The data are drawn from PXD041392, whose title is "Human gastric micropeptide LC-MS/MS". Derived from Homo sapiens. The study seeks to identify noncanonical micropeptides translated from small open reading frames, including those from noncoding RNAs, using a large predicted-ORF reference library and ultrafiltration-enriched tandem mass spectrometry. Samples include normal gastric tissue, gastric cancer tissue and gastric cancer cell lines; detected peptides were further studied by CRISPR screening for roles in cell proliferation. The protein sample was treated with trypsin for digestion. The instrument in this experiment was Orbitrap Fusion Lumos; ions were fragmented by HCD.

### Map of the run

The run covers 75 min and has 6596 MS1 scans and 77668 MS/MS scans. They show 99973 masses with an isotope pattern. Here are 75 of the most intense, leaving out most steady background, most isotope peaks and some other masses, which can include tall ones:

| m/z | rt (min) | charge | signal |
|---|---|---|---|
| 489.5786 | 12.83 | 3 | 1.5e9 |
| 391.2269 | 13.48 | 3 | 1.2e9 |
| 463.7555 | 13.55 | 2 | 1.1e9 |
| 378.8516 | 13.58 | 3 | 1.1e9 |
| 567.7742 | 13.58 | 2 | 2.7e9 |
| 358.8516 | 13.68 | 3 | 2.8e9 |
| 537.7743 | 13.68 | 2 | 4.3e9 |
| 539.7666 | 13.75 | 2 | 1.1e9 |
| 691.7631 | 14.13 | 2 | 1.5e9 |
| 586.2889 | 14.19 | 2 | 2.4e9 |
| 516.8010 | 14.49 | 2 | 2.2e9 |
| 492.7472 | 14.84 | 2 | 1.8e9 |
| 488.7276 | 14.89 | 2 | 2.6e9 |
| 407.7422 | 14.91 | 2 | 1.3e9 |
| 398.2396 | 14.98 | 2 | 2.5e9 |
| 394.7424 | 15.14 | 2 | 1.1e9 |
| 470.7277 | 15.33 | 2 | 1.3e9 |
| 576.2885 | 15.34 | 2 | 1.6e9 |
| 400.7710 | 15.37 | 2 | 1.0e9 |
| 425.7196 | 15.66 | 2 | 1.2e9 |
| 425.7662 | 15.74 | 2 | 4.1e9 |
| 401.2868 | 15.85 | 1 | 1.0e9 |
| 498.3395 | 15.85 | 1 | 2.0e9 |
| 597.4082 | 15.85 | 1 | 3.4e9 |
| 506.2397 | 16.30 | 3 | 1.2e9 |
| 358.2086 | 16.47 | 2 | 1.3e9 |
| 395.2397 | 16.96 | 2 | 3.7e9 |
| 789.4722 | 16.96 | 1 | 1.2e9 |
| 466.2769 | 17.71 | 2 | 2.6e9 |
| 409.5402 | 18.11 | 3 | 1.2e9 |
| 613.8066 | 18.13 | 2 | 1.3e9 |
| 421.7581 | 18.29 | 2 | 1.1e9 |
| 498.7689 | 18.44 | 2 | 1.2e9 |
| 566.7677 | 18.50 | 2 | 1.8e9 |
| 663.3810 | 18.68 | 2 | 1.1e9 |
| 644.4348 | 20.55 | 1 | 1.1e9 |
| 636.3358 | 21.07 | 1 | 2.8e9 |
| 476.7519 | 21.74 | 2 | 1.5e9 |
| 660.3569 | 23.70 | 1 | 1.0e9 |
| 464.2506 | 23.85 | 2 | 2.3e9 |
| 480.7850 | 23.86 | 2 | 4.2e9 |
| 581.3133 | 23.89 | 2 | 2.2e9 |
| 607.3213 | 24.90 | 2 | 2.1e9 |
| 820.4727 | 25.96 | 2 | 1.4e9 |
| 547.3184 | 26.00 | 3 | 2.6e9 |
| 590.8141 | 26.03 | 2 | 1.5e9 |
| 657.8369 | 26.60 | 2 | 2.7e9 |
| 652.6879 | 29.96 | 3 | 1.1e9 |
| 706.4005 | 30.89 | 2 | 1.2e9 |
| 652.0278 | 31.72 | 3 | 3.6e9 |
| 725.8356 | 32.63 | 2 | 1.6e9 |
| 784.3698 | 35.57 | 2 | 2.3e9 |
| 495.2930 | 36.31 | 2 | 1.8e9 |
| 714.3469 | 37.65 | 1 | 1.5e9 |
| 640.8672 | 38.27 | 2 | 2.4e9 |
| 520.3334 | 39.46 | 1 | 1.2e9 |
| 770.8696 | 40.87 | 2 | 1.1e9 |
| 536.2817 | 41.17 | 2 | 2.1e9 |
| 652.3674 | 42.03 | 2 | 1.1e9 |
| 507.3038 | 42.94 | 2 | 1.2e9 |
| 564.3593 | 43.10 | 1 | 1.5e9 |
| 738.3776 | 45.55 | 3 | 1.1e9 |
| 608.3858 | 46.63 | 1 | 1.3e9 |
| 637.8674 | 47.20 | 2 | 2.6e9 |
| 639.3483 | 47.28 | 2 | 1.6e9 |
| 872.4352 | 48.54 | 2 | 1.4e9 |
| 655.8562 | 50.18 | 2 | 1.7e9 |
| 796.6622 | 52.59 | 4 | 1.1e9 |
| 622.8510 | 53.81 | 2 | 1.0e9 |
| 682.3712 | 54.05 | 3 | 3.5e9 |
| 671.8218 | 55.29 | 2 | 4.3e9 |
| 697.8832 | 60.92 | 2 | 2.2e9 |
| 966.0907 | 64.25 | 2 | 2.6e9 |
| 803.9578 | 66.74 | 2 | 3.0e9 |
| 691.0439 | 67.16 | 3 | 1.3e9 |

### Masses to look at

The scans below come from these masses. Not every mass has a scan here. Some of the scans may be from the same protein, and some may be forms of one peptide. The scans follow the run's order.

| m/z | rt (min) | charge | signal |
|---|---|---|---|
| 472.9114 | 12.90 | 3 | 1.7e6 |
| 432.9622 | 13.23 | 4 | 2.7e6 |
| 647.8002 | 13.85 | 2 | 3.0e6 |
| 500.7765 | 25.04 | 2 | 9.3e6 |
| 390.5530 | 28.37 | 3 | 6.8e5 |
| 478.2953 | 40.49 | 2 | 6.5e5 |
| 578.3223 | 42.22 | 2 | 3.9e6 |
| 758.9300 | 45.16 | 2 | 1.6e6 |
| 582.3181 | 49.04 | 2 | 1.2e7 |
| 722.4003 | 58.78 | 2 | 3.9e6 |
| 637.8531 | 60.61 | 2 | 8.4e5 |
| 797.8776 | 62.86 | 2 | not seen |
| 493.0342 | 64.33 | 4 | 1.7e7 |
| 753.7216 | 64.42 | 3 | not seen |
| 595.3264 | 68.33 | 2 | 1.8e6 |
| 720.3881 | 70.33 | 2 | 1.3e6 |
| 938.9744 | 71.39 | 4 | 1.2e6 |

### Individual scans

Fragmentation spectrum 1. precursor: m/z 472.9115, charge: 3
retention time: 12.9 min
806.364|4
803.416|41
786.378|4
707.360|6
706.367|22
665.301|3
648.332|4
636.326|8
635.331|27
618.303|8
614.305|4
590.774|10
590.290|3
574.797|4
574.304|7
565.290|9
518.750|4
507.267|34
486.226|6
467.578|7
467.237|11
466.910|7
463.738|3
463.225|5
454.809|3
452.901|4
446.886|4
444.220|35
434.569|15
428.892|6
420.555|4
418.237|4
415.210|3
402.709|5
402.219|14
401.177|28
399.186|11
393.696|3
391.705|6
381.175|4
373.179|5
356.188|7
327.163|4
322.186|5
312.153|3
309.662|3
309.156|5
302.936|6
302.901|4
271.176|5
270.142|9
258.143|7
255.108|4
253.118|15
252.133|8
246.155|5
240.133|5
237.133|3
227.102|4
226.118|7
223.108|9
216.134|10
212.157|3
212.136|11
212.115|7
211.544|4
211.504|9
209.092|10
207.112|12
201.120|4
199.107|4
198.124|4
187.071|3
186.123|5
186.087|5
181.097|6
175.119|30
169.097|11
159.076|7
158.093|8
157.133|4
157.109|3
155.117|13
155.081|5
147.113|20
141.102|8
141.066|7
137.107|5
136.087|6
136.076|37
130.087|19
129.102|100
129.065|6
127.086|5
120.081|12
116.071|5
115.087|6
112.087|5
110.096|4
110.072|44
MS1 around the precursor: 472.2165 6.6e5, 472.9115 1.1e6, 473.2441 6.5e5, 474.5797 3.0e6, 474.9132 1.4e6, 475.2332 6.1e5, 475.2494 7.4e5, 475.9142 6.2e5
Fragment assignments: y7 at 803.416, y4 at 507.267, y1 at 175.119, y5 at 635.331, y6 at 706.367, b2-NH3 at 253.118, y7(2+) at 402.219, imm(F) at 120.081, b3 at 399.186, prec-NH3(3+) at 467.237, y10-H2O(2+) at 565.290, b2 at 270.142, y5-NH3 at 618.303, b2-H2O at 252.133, y1-NH3 at 158.093, y10(2+) at 574.304, b6(2+) at 356.188, prec-H2O(3+) at 466.910, b4 at 486.226, b7(2+) at 391.705, y2 at 322.186, imm(R-NH3) at 112.087, b3-H2O at 381.175, b5 at 614.305, y7-NH3 at 786.378, y1-H2O at 157.109, y7-NH3(2+) at 393.696
Peptide call: (+26)-DKESKPAQGQFR - 0.85

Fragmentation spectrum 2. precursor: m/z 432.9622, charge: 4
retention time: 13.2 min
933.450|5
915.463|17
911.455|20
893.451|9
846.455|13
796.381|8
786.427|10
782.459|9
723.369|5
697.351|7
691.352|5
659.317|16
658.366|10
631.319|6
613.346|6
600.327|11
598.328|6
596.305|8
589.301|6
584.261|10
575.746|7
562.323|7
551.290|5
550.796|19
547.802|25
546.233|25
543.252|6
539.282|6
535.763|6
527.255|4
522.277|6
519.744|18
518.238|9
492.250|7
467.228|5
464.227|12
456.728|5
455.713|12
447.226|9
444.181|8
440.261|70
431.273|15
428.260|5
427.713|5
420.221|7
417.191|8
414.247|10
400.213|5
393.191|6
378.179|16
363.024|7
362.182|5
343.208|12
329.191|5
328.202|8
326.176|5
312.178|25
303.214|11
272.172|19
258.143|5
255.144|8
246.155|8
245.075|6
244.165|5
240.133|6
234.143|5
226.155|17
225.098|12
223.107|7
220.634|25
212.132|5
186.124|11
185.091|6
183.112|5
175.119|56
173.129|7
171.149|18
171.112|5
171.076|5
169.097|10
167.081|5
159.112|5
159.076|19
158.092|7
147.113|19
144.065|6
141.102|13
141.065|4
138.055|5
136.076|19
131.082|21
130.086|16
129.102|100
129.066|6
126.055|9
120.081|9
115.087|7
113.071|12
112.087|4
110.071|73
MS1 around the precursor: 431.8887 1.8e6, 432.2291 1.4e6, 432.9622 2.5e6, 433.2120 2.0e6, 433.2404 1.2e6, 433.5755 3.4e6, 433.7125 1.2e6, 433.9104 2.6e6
Fragment assignments: imm(H) at 110.071, y1 at 175.119, b4 at 546.233, b8(2+) at 519.744, b5 at 659.317, y3 at 431.273, b7(2+) at 455.713, y2 at 303.214, y3-NH3 at 414.247, b9(2+) at 584.261, a4 at 518.238, b3 at 417.191, b6 at 796.381, b9-NH3(2+) at 575.746, y1-NH3 at 158.092, y8(2+) at 535.763, a5 at 631.319, y5 at 691.352, y7(2+) at 467.228, y7 at 933.450, y8-NH3(2+) at 527.255, imm(R-NH3) at 112.087
Peptide call: RMEELHNQEMQKR - 0.99
Likely also present: GTPKPSEGTPAPR/3 at m/z 432.23, with b2 at 159.076, y2 at 272.172, y3 at 343.208, y4 at 440.261, y6 at 598.328, b7 at 697.351, y9 at 911.455

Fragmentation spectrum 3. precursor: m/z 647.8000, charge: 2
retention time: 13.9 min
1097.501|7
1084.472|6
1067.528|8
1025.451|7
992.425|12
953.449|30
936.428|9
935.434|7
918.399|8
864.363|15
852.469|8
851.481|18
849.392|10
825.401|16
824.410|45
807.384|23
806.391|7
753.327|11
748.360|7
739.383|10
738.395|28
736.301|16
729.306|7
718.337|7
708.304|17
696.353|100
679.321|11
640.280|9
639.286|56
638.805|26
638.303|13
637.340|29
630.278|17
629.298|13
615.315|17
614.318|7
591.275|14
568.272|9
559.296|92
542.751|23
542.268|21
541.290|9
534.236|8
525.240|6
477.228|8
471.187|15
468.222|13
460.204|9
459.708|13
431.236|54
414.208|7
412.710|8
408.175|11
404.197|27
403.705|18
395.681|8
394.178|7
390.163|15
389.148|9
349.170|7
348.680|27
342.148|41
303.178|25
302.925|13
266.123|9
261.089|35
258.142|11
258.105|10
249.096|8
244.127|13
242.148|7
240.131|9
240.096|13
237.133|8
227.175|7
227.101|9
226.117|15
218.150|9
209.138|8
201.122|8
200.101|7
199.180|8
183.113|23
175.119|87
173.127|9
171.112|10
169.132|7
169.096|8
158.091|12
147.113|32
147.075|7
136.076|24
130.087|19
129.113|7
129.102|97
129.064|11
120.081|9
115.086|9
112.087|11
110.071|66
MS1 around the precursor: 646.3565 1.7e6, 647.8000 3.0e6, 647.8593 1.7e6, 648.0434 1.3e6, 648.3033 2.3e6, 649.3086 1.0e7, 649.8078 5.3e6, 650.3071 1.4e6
Fragment assignments: y5 at 696.353, y4 at 559.296, y1 at 175.119, imm(H) at 110.071, prec-NH3(2+) at 639.286, y3 at 431.236, y6 at 824.410, b3 at 342.148, internal-ME at 261.089, y7 at 953.449, y6-NH3(2+) at 404.197, y5(2+) at 348.680, prec-H2O(2+) at 638.805, y2 at 303.178, a2 at 183.113, y8(2+) at 542.751, y6-NH3 at 807.384, y4-NH3 at 542.268, b6 at 736.301, b7 at 864.363, b4 at 471.187, y7-H2O(2+) at 468.222, y1-NH3 at 158.091, b8 at 992.425, imm(R-NH3) at 112.087, y5-NH3 at 679.321, internal-QH at 266.123, y7-NH3 at 936.428, internal-MEQ at 389.148, y7(2+) at 477.228, y6(2+) at 412.710, y8-NH3(2+) at 534.236, y7-H2O at 935.434, y3-NH3 at 414.208, imm(R) at 129.113
Peptide call: (pyro)-QVMEQHQQQR - 0.99

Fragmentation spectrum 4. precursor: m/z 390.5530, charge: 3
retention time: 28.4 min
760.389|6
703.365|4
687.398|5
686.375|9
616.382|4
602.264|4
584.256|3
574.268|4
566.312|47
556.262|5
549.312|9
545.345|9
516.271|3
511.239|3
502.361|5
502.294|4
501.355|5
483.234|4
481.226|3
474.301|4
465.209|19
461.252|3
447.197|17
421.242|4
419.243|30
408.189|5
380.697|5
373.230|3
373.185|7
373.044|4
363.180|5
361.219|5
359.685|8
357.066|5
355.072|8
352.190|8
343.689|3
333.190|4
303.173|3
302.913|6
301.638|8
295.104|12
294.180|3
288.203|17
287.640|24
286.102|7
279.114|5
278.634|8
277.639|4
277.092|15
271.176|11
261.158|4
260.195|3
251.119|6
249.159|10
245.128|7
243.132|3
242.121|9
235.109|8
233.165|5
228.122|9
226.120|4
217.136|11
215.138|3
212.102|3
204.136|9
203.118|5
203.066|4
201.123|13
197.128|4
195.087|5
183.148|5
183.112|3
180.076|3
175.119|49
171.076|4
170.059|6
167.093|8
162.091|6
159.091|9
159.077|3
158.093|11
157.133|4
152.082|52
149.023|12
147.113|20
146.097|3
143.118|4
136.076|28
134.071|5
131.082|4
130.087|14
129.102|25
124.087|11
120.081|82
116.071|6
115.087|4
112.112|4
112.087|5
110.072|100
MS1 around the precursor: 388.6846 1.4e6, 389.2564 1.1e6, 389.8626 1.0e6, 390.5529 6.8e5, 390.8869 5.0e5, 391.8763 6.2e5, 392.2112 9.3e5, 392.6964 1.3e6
Fragment assignments: imm(H) at 110.072, imm(F) at 120.081, y1 at 175.119, a2 at 217.136, y1-NH3 at 158.093, b4(2+) at 242.121, y5 at 545.345, b2 at 245.128, y3 at 361.219, imm(R-NH3) at 112.087, y4 at 474.301, y6 at 616.382, b4 at 483.234, b5(2+) at 277.639, a1 at 146.097
Peptide call: (+26)-FATHAAALSVR - 0.45

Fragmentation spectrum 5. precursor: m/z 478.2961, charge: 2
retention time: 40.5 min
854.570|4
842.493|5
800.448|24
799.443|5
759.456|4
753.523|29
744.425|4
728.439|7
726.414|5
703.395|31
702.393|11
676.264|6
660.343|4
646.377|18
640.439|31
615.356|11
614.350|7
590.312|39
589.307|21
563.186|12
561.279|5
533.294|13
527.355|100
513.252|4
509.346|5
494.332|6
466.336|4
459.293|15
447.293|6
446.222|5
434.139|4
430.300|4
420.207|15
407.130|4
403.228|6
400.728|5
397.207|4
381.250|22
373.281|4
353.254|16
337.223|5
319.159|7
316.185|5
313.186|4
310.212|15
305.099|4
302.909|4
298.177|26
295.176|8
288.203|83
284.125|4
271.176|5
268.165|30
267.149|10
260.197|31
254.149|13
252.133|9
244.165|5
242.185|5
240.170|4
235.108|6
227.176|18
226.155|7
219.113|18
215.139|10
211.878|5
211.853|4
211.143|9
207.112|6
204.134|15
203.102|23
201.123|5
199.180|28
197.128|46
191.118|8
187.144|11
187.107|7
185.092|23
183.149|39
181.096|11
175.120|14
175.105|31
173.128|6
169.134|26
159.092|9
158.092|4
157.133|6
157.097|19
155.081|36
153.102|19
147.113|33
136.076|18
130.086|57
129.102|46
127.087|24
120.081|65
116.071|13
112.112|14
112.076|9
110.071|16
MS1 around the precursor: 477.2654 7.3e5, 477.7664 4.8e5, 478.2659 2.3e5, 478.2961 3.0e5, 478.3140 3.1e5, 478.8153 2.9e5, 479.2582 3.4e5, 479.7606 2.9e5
Fragment assignments: y1-NH3 at 130.086, b2 at 197.128, y1-H2O at 129.102, y1 at 147.113, a2 at 169.134, y6 at 646.377, b3 at 310.212, y2 at 204.134, y4 at 420.207, a1 at 112.112, y5 at 533.294, y5(2+) at 267.149, y2-NH3 at 187.107, y3 at 319.159, y8-NH3 at 799.443, y7 at 759.456
Peptide call: (+26)-IGILITDGK - 0.80

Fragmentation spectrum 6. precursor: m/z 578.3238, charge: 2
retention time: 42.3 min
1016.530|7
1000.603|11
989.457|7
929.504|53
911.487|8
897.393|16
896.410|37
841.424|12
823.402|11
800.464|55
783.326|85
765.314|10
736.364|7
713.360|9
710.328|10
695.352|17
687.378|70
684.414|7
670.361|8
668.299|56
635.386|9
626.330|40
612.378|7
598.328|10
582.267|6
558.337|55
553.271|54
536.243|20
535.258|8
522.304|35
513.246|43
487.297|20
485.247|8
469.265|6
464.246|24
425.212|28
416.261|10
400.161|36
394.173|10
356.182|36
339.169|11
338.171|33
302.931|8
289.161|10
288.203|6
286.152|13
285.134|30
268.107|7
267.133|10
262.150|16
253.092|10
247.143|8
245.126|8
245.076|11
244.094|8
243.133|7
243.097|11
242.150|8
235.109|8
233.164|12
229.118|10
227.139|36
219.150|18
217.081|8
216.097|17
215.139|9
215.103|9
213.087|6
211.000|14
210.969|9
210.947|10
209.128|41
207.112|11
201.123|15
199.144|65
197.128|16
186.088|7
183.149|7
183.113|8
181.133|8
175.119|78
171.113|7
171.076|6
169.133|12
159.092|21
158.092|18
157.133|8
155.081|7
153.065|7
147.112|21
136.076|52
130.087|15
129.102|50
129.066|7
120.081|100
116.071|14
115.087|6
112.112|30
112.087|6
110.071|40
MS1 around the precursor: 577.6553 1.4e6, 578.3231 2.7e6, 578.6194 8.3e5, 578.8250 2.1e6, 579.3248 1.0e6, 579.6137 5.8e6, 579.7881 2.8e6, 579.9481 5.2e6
Fragment assignments: y1 at 175.119, y6 at 687.378, a2 at 199.144, y5 at 558.337, y7 at 800.464, y8 at 929.504, b2-H2O at 209.128, b3 at 356.182, b2 at 227.139, b3-H2O at 338.171, a1 at 112.112, y4 at 487.297, y1-NH3 at 158.092, y2-NH3 at 286.152, y3 at 416.261, y8-H2O at 911.487, y9 at 1016.530, b4 at 469.265, imm(R-NH3) at 112.087
Peptide call: (+26)-LSELEAALQR - 0.85

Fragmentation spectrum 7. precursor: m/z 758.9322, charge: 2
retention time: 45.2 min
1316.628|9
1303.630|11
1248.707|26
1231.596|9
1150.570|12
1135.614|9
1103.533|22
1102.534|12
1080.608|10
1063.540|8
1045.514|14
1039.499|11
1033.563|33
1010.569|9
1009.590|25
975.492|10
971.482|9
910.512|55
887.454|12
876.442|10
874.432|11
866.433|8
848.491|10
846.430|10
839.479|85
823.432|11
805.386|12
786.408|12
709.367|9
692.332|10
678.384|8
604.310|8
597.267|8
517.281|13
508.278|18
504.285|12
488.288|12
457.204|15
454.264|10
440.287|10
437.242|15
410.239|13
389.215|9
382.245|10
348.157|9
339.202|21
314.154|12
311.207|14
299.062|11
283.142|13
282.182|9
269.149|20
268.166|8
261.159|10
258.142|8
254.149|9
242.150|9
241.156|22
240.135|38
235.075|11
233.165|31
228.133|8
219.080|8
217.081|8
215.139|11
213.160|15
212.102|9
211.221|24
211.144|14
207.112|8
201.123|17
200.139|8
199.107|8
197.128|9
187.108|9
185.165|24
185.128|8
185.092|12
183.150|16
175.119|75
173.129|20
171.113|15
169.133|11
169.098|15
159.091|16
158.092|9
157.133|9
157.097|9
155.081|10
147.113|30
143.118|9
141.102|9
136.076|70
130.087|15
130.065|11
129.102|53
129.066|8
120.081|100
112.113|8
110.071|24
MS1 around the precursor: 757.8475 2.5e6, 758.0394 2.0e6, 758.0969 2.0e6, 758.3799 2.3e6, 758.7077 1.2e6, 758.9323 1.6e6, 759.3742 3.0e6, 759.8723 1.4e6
Fragment assignments: y9 at 839.479, y1 at 175.119, y10 at 910.512, internal-PAA at 240.135, y14 at 1248.707, y11 at 1009.590, a2 at 241.156, internal-PAAV at 339.202, b2 at 269.149, b5 at 508.278, b4 at 437.242, internal-PAAVA at 410.239, y12 at 1080.608, internal-LPA at 282.182, internal-AAV at 242.150, y1-NH3 at 158.092, internal-VAP at 268.166, b7 at 678.384
Peptide call: (+26)-ELPAAVAPAGPASLAR - 0.40

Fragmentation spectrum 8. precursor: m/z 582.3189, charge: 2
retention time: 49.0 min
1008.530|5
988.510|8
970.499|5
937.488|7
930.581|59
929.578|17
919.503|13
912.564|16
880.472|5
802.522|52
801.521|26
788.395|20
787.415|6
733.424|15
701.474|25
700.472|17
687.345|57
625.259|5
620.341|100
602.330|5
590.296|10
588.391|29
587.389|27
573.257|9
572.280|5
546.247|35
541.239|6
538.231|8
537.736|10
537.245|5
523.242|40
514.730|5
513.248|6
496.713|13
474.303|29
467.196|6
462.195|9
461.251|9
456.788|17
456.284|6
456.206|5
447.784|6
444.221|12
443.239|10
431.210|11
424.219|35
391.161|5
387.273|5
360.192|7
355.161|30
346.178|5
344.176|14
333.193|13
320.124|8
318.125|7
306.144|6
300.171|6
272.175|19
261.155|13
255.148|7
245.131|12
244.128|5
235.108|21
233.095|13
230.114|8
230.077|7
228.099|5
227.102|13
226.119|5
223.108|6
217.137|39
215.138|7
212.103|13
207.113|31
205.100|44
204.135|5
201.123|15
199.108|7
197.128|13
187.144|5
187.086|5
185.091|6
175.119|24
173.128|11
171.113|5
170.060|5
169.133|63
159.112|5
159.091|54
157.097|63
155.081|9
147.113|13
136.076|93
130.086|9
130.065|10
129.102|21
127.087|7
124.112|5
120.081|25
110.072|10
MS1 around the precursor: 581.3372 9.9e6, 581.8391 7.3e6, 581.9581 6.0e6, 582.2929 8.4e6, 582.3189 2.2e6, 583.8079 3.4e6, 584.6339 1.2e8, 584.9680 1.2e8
Fragment assignments: y6 at 620.341, imm(Y) at 136.076, imm(W) at 159.091, a2 at 217.137, y4 at 424.219, y1-H2O at 129.102, y7 at 733.424, y3 at 261.155, y8 at 919.503, y1 at 147.113, b2 at 245.131, b3 at 431.210, y1-NH3 at 130.086, internal-PVY at 360.192, y2 at 204.135, y3-NH3 at 244.128
Peptide call: LMWIPVYGGK - 0.99
Likely also present: YAASSYLSLTPEQWK/3 at m/z 581.96, with b2 at 235.108, b3 at 306.144, y2 at 333.193, y3 at 461.251, y4 at 590.296, y5 at 687.345, y6 at 788.395, y8 at 988.510

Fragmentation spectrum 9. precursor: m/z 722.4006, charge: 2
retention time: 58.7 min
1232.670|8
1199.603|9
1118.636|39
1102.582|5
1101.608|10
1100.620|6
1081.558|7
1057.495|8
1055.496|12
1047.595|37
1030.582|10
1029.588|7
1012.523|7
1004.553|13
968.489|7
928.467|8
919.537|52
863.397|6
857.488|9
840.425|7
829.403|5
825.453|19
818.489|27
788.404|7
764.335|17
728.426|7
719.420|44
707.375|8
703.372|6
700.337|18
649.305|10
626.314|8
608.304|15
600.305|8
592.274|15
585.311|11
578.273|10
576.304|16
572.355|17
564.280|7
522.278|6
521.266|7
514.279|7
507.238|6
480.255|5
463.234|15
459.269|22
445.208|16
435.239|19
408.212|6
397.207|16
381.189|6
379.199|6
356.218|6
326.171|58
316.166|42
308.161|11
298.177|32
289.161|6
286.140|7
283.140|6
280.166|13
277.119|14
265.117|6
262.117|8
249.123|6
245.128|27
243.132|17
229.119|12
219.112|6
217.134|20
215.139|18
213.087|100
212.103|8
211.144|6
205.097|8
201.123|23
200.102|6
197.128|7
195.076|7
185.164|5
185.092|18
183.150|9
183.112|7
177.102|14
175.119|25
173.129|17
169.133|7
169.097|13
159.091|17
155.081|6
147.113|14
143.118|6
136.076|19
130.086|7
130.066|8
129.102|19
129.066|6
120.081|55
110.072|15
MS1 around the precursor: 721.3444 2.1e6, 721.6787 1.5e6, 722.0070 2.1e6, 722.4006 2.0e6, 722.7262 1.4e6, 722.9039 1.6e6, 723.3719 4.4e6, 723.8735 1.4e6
Fragment assignments: b2 at 213.087, b3 at 326.171, imm(F) at 120.081, y8 at 919.537, y6 at 719.420, y10 at 1118.636, y9 at 1047.595, a3 at 298.177, y7 at 818.489, y1 at 175.119, internal-TV at 201.123, y4 at 459.269, a2 at 185.092, internal-TV-CO at 173.129, y5 at 572.355, b4 at 397.207, b6-H2O at 608.304, b3-H2O at 308.161, y10-NH3 at 1101.608, b7-H2O at 707.375, b6 at 626.314, y9-H2O at 1029.588, b2-H2O at 195.076, internal-TV-H2O at 183.112, internal-AQ at 200.102, y10-H2O at 1100.620, b4-H2O at 379.199, y2 at 289.161
Peptide call: (+26)-EGIAQTVFLGLNR - 0.85

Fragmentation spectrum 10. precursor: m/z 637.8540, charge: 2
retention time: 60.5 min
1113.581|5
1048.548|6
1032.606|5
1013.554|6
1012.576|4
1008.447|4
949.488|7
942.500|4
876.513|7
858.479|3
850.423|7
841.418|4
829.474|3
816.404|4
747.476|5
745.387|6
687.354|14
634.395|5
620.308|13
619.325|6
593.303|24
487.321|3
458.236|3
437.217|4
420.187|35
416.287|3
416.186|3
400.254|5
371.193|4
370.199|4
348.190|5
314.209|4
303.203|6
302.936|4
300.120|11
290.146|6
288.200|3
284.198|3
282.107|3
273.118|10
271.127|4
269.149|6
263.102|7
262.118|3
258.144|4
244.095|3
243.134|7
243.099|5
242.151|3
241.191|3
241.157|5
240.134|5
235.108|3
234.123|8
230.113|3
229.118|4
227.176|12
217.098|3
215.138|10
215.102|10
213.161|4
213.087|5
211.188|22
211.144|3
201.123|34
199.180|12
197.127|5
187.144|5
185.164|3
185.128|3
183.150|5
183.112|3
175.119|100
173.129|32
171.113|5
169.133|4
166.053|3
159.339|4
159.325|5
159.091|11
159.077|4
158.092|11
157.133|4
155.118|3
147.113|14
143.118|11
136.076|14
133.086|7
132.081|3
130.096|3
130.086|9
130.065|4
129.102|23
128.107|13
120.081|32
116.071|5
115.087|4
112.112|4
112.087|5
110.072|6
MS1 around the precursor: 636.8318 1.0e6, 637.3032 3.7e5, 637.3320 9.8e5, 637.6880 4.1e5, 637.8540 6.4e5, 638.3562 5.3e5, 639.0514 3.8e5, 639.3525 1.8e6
Fragment assignments: imm(F) at 120.081, y1-H2O at 129.102, y1 at 147.113, b3 at 300.120, a2 at 215.102, y1-NH3 at 130.086, y8 at 876.513, y3 at 303.203, y10 at 1032.606, b2 at 243.099, y6 at 634.395, y7 at 747.476, b8-H2O at 841.418, b3-H2O at 282.107, y4 at 416.287, y5 at 487.321
Peptide call: (+26)-ESGVELFAIGVK - 0.40

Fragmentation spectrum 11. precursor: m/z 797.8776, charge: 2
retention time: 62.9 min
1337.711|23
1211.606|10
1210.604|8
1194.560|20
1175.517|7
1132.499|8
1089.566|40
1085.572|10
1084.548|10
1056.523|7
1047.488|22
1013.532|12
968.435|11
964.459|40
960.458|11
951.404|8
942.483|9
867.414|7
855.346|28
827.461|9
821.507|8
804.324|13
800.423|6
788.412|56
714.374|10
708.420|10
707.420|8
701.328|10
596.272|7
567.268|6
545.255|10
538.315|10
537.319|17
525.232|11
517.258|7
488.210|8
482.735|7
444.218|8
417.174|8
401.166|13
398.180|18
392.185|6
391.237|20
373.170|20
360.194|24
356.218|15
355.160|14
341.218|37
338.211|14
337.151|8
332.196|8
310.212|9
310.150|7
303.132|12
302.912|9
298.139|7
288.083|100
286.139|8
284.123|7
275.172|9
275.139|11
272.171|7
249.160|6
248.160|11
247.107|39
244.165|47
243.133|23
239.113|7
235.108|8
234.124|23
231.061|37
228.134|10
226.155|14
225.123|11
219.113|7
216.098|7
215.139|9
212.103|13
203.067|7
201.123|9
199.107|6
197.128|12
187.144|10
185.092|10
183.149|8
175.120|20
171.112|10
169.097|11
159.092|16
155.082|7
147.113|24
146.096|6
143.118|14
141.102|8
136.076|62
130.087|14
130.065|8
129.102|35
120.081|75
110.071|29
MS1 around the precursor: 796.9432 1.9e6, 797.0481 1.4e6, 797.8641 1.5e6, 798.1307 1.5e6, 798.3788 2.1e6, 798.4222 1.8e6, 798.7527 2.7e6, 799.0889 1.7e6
Fragment assignments: no ion series assigned
Peptide call: no reliable match

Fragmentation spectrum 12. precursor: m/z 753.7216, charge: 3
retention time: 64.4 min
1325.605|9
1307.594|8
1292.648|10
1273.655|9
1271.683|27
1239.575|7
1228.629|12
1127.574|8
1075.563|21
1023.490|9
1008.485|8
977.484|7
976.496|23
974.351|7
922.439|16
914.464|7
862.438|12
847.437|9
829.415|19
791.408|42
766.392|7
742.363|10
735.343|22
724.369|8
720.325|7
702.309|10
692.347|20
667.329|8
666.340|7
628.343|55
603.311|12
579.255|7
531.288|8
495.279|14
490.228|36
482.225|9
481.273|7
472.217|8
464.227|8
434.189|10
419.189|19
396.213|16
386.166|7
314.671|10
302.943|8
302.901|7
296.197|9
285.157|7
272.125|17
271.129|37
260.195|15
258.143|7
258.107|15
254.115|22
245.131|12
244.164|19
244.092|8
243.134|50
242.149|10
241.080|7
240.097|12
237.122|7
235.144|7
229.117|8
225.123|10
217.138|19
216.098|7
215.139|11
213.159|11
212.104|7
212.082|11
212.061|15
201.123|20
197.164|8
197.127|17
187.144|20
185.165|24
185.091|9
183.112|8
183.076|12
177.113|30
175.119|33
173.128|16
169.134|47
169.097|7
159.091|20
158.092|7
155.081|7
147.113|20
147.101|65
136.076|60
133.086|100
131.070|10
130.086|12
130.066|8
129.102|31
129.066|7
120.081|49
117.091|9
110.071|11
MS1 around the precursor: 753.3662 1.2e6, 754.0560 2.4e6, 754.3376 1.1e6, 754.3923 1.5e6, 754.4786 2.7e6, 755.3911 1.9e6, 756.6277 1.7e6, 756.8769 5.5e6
Fragment assignments: imm(F) at 120.081, y7 at 791.408, b5 at 490.228, y1-H2O at 129.102, y12 at 1271.683, y9 at 976.496, b3-H2O at 254.115, y10 at 1075.563, y1 at 147.113, y6 at 692.347, b4 at 419.189, b3 at 272.125, y7(2+) at 396.213, b2-H2O at 183.076, y8 at 862.438, b6 at 603.311, y1-NH3 at 130.086, internal-PVV at 296.197, b5-H2O at 472.217, y4 at 464.227, internal-VNA at 285.157, y5 at 579.255, internal-PVVNA at 481.273, internal-QEQ at 386.166
Peptide call: (ac)-ASAFALQEQPVVNAVIDDTTK - 0.90

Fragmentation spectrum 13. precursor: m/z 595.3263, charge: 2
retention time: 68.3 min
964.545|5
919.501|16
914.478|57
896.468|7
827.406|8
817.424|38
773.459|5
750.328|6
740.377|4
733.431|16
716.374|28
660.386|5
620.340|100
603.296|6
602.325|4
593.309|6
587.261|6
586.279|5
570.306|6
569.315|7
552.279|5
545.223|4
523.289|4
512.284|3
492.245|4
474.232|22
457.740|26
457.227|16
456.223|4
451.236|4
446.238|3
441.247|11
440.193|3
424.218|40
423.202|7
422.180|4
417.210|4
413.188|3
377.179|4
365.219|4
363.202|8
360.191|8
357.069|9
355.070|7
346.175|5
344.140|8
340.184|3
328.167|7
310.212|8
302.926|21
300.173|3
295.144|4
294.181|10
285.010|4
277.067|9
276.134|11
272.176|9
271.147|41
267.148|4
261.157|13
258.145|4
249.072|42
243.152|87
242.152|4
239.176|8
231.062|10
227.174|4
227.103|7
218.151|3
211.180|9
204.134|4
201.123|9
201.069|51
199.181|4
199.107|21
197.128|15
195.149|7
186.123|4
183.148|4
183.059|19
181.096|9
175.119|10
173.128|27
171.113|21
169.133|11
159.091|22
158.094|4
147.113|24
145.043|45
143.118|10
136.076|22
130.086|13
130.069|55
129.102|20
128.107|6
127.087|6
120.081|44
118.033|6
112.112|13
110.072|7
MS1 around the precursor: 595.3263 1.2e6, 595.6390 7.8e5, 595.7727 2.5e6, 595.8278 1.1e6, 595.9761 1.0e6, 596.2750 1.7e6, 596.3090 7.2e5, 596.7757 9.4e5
Relative to scan 8, the neutral mass is about 26.01 Da heavier. Shared peaks include that scan's y1, y2, y3, y4, y6, y7 and y8. Moved by the same mass: scan 8's b2 to 271.147, b3 to 457.227.
Fragment assignments: y6 at 620.340, a2 at 243.152, b2 at 271.147, y4 at 424.218, y1 at 147.113, internal-PVYGG at 474.232, imm(Y) at 136.076, imm(W) at 159.091, y1-H2O at 129.102, y7 at 733.431, y8 at 919.501, b3 at 457.227, y1-NH3 at 130.086, y3 at 261.157, a1 at 112.112, internal-IPV at 310.212, internal-PVY at 360.191, b4 at 570.306, y5 at 523.289, y2 at 204.134, internal-VYGG at 377.179, internal-PVYG at 417.210, y2-H2O at 186.123
Peptide call: (+26)-LMWIPVYGGK - 0.85

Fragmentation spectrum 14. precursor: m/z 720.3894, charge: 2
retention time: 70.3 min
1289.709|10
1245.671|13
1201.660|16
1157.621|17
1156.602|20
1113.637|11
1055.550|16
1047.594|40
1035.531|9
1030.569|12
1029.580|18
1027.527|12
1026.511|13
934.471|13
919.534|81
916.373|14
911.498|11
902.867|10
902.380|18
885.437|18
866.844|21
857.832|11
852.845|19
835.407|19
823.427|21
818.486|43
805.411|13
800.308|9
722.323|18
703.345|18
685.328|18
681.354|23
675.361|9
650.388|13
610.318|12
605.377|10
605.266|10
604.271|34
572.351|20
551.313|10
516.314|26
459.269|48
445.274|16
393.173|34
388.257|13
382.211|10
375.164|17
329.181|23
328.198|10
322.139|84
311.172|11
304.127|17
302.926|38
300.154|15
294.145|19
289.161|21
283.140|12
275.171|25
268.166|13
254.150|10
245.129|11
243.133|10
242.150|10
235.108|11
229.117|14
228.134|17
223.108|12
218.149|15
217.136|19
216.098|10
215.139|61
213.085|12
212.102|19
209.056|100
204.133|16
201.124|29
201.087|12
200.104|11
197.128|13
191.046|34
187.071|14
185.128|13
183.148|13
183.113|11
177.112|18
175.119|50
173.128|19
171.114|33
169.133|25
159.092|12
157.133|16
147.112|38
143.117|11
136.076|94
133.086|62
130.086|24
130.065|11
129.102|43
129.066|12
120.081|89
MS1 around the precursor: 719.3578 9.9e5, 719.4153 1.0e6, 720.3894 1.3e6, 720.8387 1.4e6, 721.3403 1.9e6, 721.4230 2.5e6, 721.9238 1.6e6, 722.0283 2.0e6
Against scan 9, this peptide measures about 4.02 Da lighter. Shared peaks include that scan's y1, y2, y4, y5, y7, y8 and y9. Shifted by that mass: that scan's b3 to 322.139.
Fragment assignments: b2 at 209.056, imm(F) at 120.081, b3 at 322.139, y8 at 919.534, y1 at 175.119, y4 at 459.269, y7 at 818.486, y9 at 1047.594, b4 at 393.173, b2-H2O at 191.046, b6-H2O at 604.271, internal-QTV at 329.181, y2 at 289.161, y5 at 572.351, a3 at 294.145, b7-H2O at 703.345, y9-H2O at 1029.580, b4-H2O at 375.164, b3-H2O at 304.127, y9-NH3 at 1030.569, internal-QTV-H2O at 311.172, internal-GIA at 242.150
Peptide call: EGIAQTVFLGLNR plus a sodium ion in place of a proton (+21.982 Da), site not determined - 0.90

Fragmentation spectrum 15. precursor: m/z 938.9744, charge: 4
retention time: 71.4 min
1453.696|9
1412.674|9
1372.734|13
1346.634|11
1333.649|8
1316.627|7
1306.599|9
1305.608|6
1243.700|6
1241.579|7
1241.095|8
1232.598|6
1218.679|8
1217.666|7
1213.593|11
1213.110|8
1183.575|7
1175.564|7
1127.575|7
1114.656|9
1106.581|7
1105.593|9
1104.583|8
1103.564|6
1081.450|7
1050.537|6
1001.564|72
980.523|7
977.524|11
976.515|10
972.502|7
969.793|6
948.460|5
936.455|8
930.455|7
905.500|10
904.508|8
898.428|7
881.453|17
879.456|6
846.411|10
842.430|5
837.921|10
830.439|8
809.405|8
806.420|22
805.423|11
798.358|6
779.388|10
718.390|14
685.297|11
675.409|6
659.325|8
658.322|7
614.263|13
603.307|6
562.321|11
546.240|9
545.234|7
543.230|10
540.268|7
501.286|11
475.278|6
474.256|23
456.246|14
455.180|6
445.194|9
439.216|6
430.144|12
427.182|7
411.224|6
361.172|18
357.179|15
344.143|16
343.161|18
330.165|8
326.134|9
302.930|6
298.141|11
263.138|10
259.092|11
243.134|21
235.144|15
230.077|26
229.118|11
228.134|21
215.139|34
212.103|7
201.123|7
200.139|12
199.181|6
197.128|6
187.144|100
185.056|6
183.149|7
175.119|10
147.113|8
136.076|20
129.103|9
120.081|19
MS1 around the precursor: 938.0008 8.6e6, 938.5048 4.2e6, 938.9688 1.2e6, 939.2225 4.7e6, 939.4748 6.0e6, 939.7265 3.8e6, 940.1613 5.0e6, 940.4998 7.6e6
Fragment assignments: a2 at 187.144, b2 at 215.139, y4 at 474.256, y2-H2O at 228.134, y3-H2O at 343.161, y3 at 361.172, y3-NH3 at 344.143, internal-LDQ at 357.179, y4-H2O at 456.246, y2-NH3 at 229.118, b26-H2O(2+) at 1453.696, b4 at 445.194, b3 at 330.165, b5-H2O at 540.268, b12-H2O at 1241.579, b21(2+) at 1183.575, b4-H2O at 427.182, b7-H2O at 798.358, b2-H2O at 197.128, y29(3+) at 1103.564
Peptide call: TIDDLEETLASAKEENVEIHQTLDQTLLELN(deam)NL - 0.50 / TIDDLEETLASAKEENVEIHQTLDQTLLELNN(deam)L - 0.10
The fragments leave the site open.

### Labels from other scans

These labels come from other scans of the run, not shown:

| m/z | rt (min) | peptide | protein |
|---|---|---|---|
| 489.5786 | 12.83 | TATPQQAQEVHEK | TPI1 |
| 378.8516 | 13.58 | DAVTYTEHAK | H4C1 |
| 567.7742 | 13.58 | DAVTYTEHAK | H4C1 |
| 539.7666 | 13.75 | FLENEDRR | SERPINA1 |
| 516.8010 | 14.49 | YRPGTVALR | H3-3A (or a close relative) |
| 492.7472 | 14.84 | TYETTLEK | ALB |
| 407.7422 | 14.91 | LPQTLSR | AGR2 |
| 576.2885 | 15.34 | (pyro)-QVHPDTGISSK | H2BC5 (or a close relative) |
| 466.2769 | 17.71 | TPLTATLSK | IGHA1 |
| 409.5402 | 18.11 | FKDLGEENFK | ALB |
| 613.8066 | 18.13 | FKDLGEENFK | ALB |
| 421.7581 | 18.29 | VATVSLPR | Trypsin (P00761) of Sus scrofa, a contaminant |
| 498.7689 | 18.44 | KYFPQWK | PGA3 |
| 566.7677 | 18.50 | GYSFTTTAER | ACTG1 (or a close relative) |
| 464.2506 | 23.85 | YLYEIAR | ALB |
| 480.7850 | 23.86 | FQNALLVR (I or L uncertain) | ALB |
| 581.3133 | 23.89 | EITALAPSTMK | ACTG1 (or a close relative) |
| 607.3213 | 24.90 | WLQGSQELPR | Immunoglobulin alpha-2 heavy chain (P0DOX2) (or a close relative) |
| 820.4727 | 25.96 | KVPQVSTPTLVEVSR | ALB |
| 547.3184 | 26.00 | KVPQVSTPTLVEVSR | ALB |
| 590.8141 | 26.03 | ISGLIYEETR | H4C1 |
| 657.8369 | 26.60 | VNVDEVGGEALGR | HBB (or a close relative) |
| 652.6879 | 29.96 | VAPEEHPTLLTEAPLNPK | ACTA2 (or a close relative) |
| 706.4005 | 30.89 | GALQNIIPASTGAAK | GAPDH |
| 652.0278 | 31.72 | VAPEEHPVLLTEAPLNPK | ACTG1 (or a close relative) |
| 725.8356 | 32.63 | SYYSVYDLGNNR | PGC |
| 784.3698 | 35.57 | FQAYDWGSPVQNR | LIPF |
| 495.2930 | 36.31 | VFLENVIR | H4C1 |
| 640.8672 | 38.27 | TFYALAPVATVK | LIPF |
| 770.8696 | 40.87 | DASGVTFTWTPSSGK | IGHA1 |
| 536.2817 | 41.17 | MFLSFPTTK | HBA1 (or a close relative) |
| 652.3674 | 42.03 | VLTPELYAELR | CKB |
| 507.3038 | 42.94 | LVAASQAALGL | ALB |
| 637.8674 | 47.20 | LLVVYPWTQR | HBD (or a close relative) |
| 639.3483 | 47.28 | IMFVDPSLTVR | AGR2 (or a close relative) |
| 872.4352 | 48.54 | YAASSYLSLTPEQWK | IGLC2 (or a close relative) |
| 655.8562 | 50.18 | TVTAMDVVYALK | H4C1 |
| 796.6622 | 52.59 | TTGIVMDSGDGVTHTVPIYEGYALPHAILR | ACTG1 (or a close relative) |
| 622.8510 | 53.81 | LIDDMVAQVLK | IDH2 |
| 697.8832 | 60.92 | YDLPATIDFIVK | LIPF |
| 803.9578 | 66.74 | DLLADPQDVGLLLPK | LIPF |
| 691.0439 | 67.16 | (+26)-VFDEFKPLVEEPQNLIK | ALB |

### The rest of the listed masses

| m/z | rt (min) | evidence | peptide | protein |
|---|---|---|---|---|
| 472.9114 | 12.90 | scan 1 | (+26)-DKESKPAQGQFR | COL14A1 |
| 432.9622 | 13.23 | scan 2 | RMEELHNQEMQKR | SFPQ |
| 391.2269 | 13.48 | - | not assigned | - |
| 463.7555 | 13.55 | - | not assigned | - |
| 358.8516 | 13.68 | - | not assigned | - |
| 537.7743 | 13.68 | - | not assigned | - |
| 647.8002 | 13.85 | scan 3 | (pyro)-QVMEQHQQQR | EVL |
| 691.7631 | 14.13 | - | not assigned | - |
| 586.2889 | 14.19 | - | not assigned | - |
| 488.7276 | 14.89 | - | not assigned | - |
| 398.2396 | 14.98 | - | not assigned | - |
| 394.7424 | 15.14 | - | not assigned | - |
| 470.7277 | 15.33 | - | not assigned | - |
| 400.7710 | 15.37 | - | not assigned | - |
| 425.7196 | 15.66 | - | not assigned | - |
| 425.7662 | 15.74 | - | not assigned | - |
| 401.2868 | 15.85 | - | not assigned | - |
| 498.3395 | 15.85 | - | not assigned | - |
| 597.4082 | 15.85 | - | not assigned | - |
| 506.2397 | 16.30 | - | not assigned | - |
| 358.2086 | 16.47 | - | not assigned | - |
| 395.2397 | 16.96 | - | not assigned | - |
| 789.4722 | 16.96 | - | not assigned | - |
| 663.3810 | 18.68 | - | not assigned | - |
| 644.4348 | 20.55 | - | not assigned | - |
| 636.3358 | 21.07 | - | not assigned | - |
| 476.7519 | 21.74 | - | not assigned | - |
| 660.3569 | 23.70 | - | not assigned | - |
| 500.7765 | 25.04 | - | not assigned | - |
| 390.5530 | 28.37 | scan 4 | (+26)-FATHAAALSVR (only a guess) | SFPQ, if the peptide is right |
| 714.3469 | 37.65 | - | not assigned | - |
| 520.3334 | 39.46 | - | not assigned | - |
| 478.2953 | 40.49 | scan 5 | (+26)-IGILITDGK (uncertain) | COL14A1, if the peptide is right |
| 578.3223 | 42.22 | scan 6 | (+26)-LSELEAALQR | KRT8 (or a close relative) |
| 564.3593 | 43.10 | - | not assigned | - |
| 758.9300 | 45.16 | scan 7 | (+26)-ELPAAVAPAGPASLAR (only a guess) | PGLS, if the peptide is right |
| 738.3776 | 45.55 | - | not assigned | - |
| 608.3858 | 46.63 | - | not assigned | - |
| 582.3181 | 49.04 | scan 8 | LMWIPVYGGK | COL14A1 |
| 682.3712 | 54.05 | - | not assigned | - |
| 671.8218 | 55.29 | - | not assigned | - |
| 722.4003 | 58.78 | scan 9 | (+26)-EGIAQTVFLGLNR | GSS |
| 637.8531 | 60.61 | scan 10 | (+26)-ESGVELFAIGVK (only a guess) | COL14A1, if the peptide is right |
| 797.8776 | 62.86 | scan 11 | not assigned | - |
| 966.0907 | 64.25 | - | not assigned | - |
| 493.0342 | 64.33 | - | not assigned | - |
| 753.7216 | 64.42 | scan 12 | (ac)-ASAFALQEQPVVNAVIDDTTK | DLST |
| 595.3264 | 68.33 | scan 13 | (+26)-LMWIPVYGGK | COL14A1 |
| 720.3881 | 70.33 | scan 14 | EGIAQTVFLGLNR + a sodium ion in place of a proton (+21.982 Da) (site open) | GSS |
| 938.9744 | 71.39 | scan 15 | TIDDLEETLASAKEENVEIHQTLDQTLLELN(deam)NL (only a guess) | TPM2 (or a close relative), if the peptide is right |

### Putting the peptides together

- Scans 1, 8 and 13: 2 peptides of Collagen alpha-1(XIV) chain (COL14A1, Q05707). These scans cover residues 105-116 and 656-665 of its 1796 residues. Scans 5 and 10 may belong here too.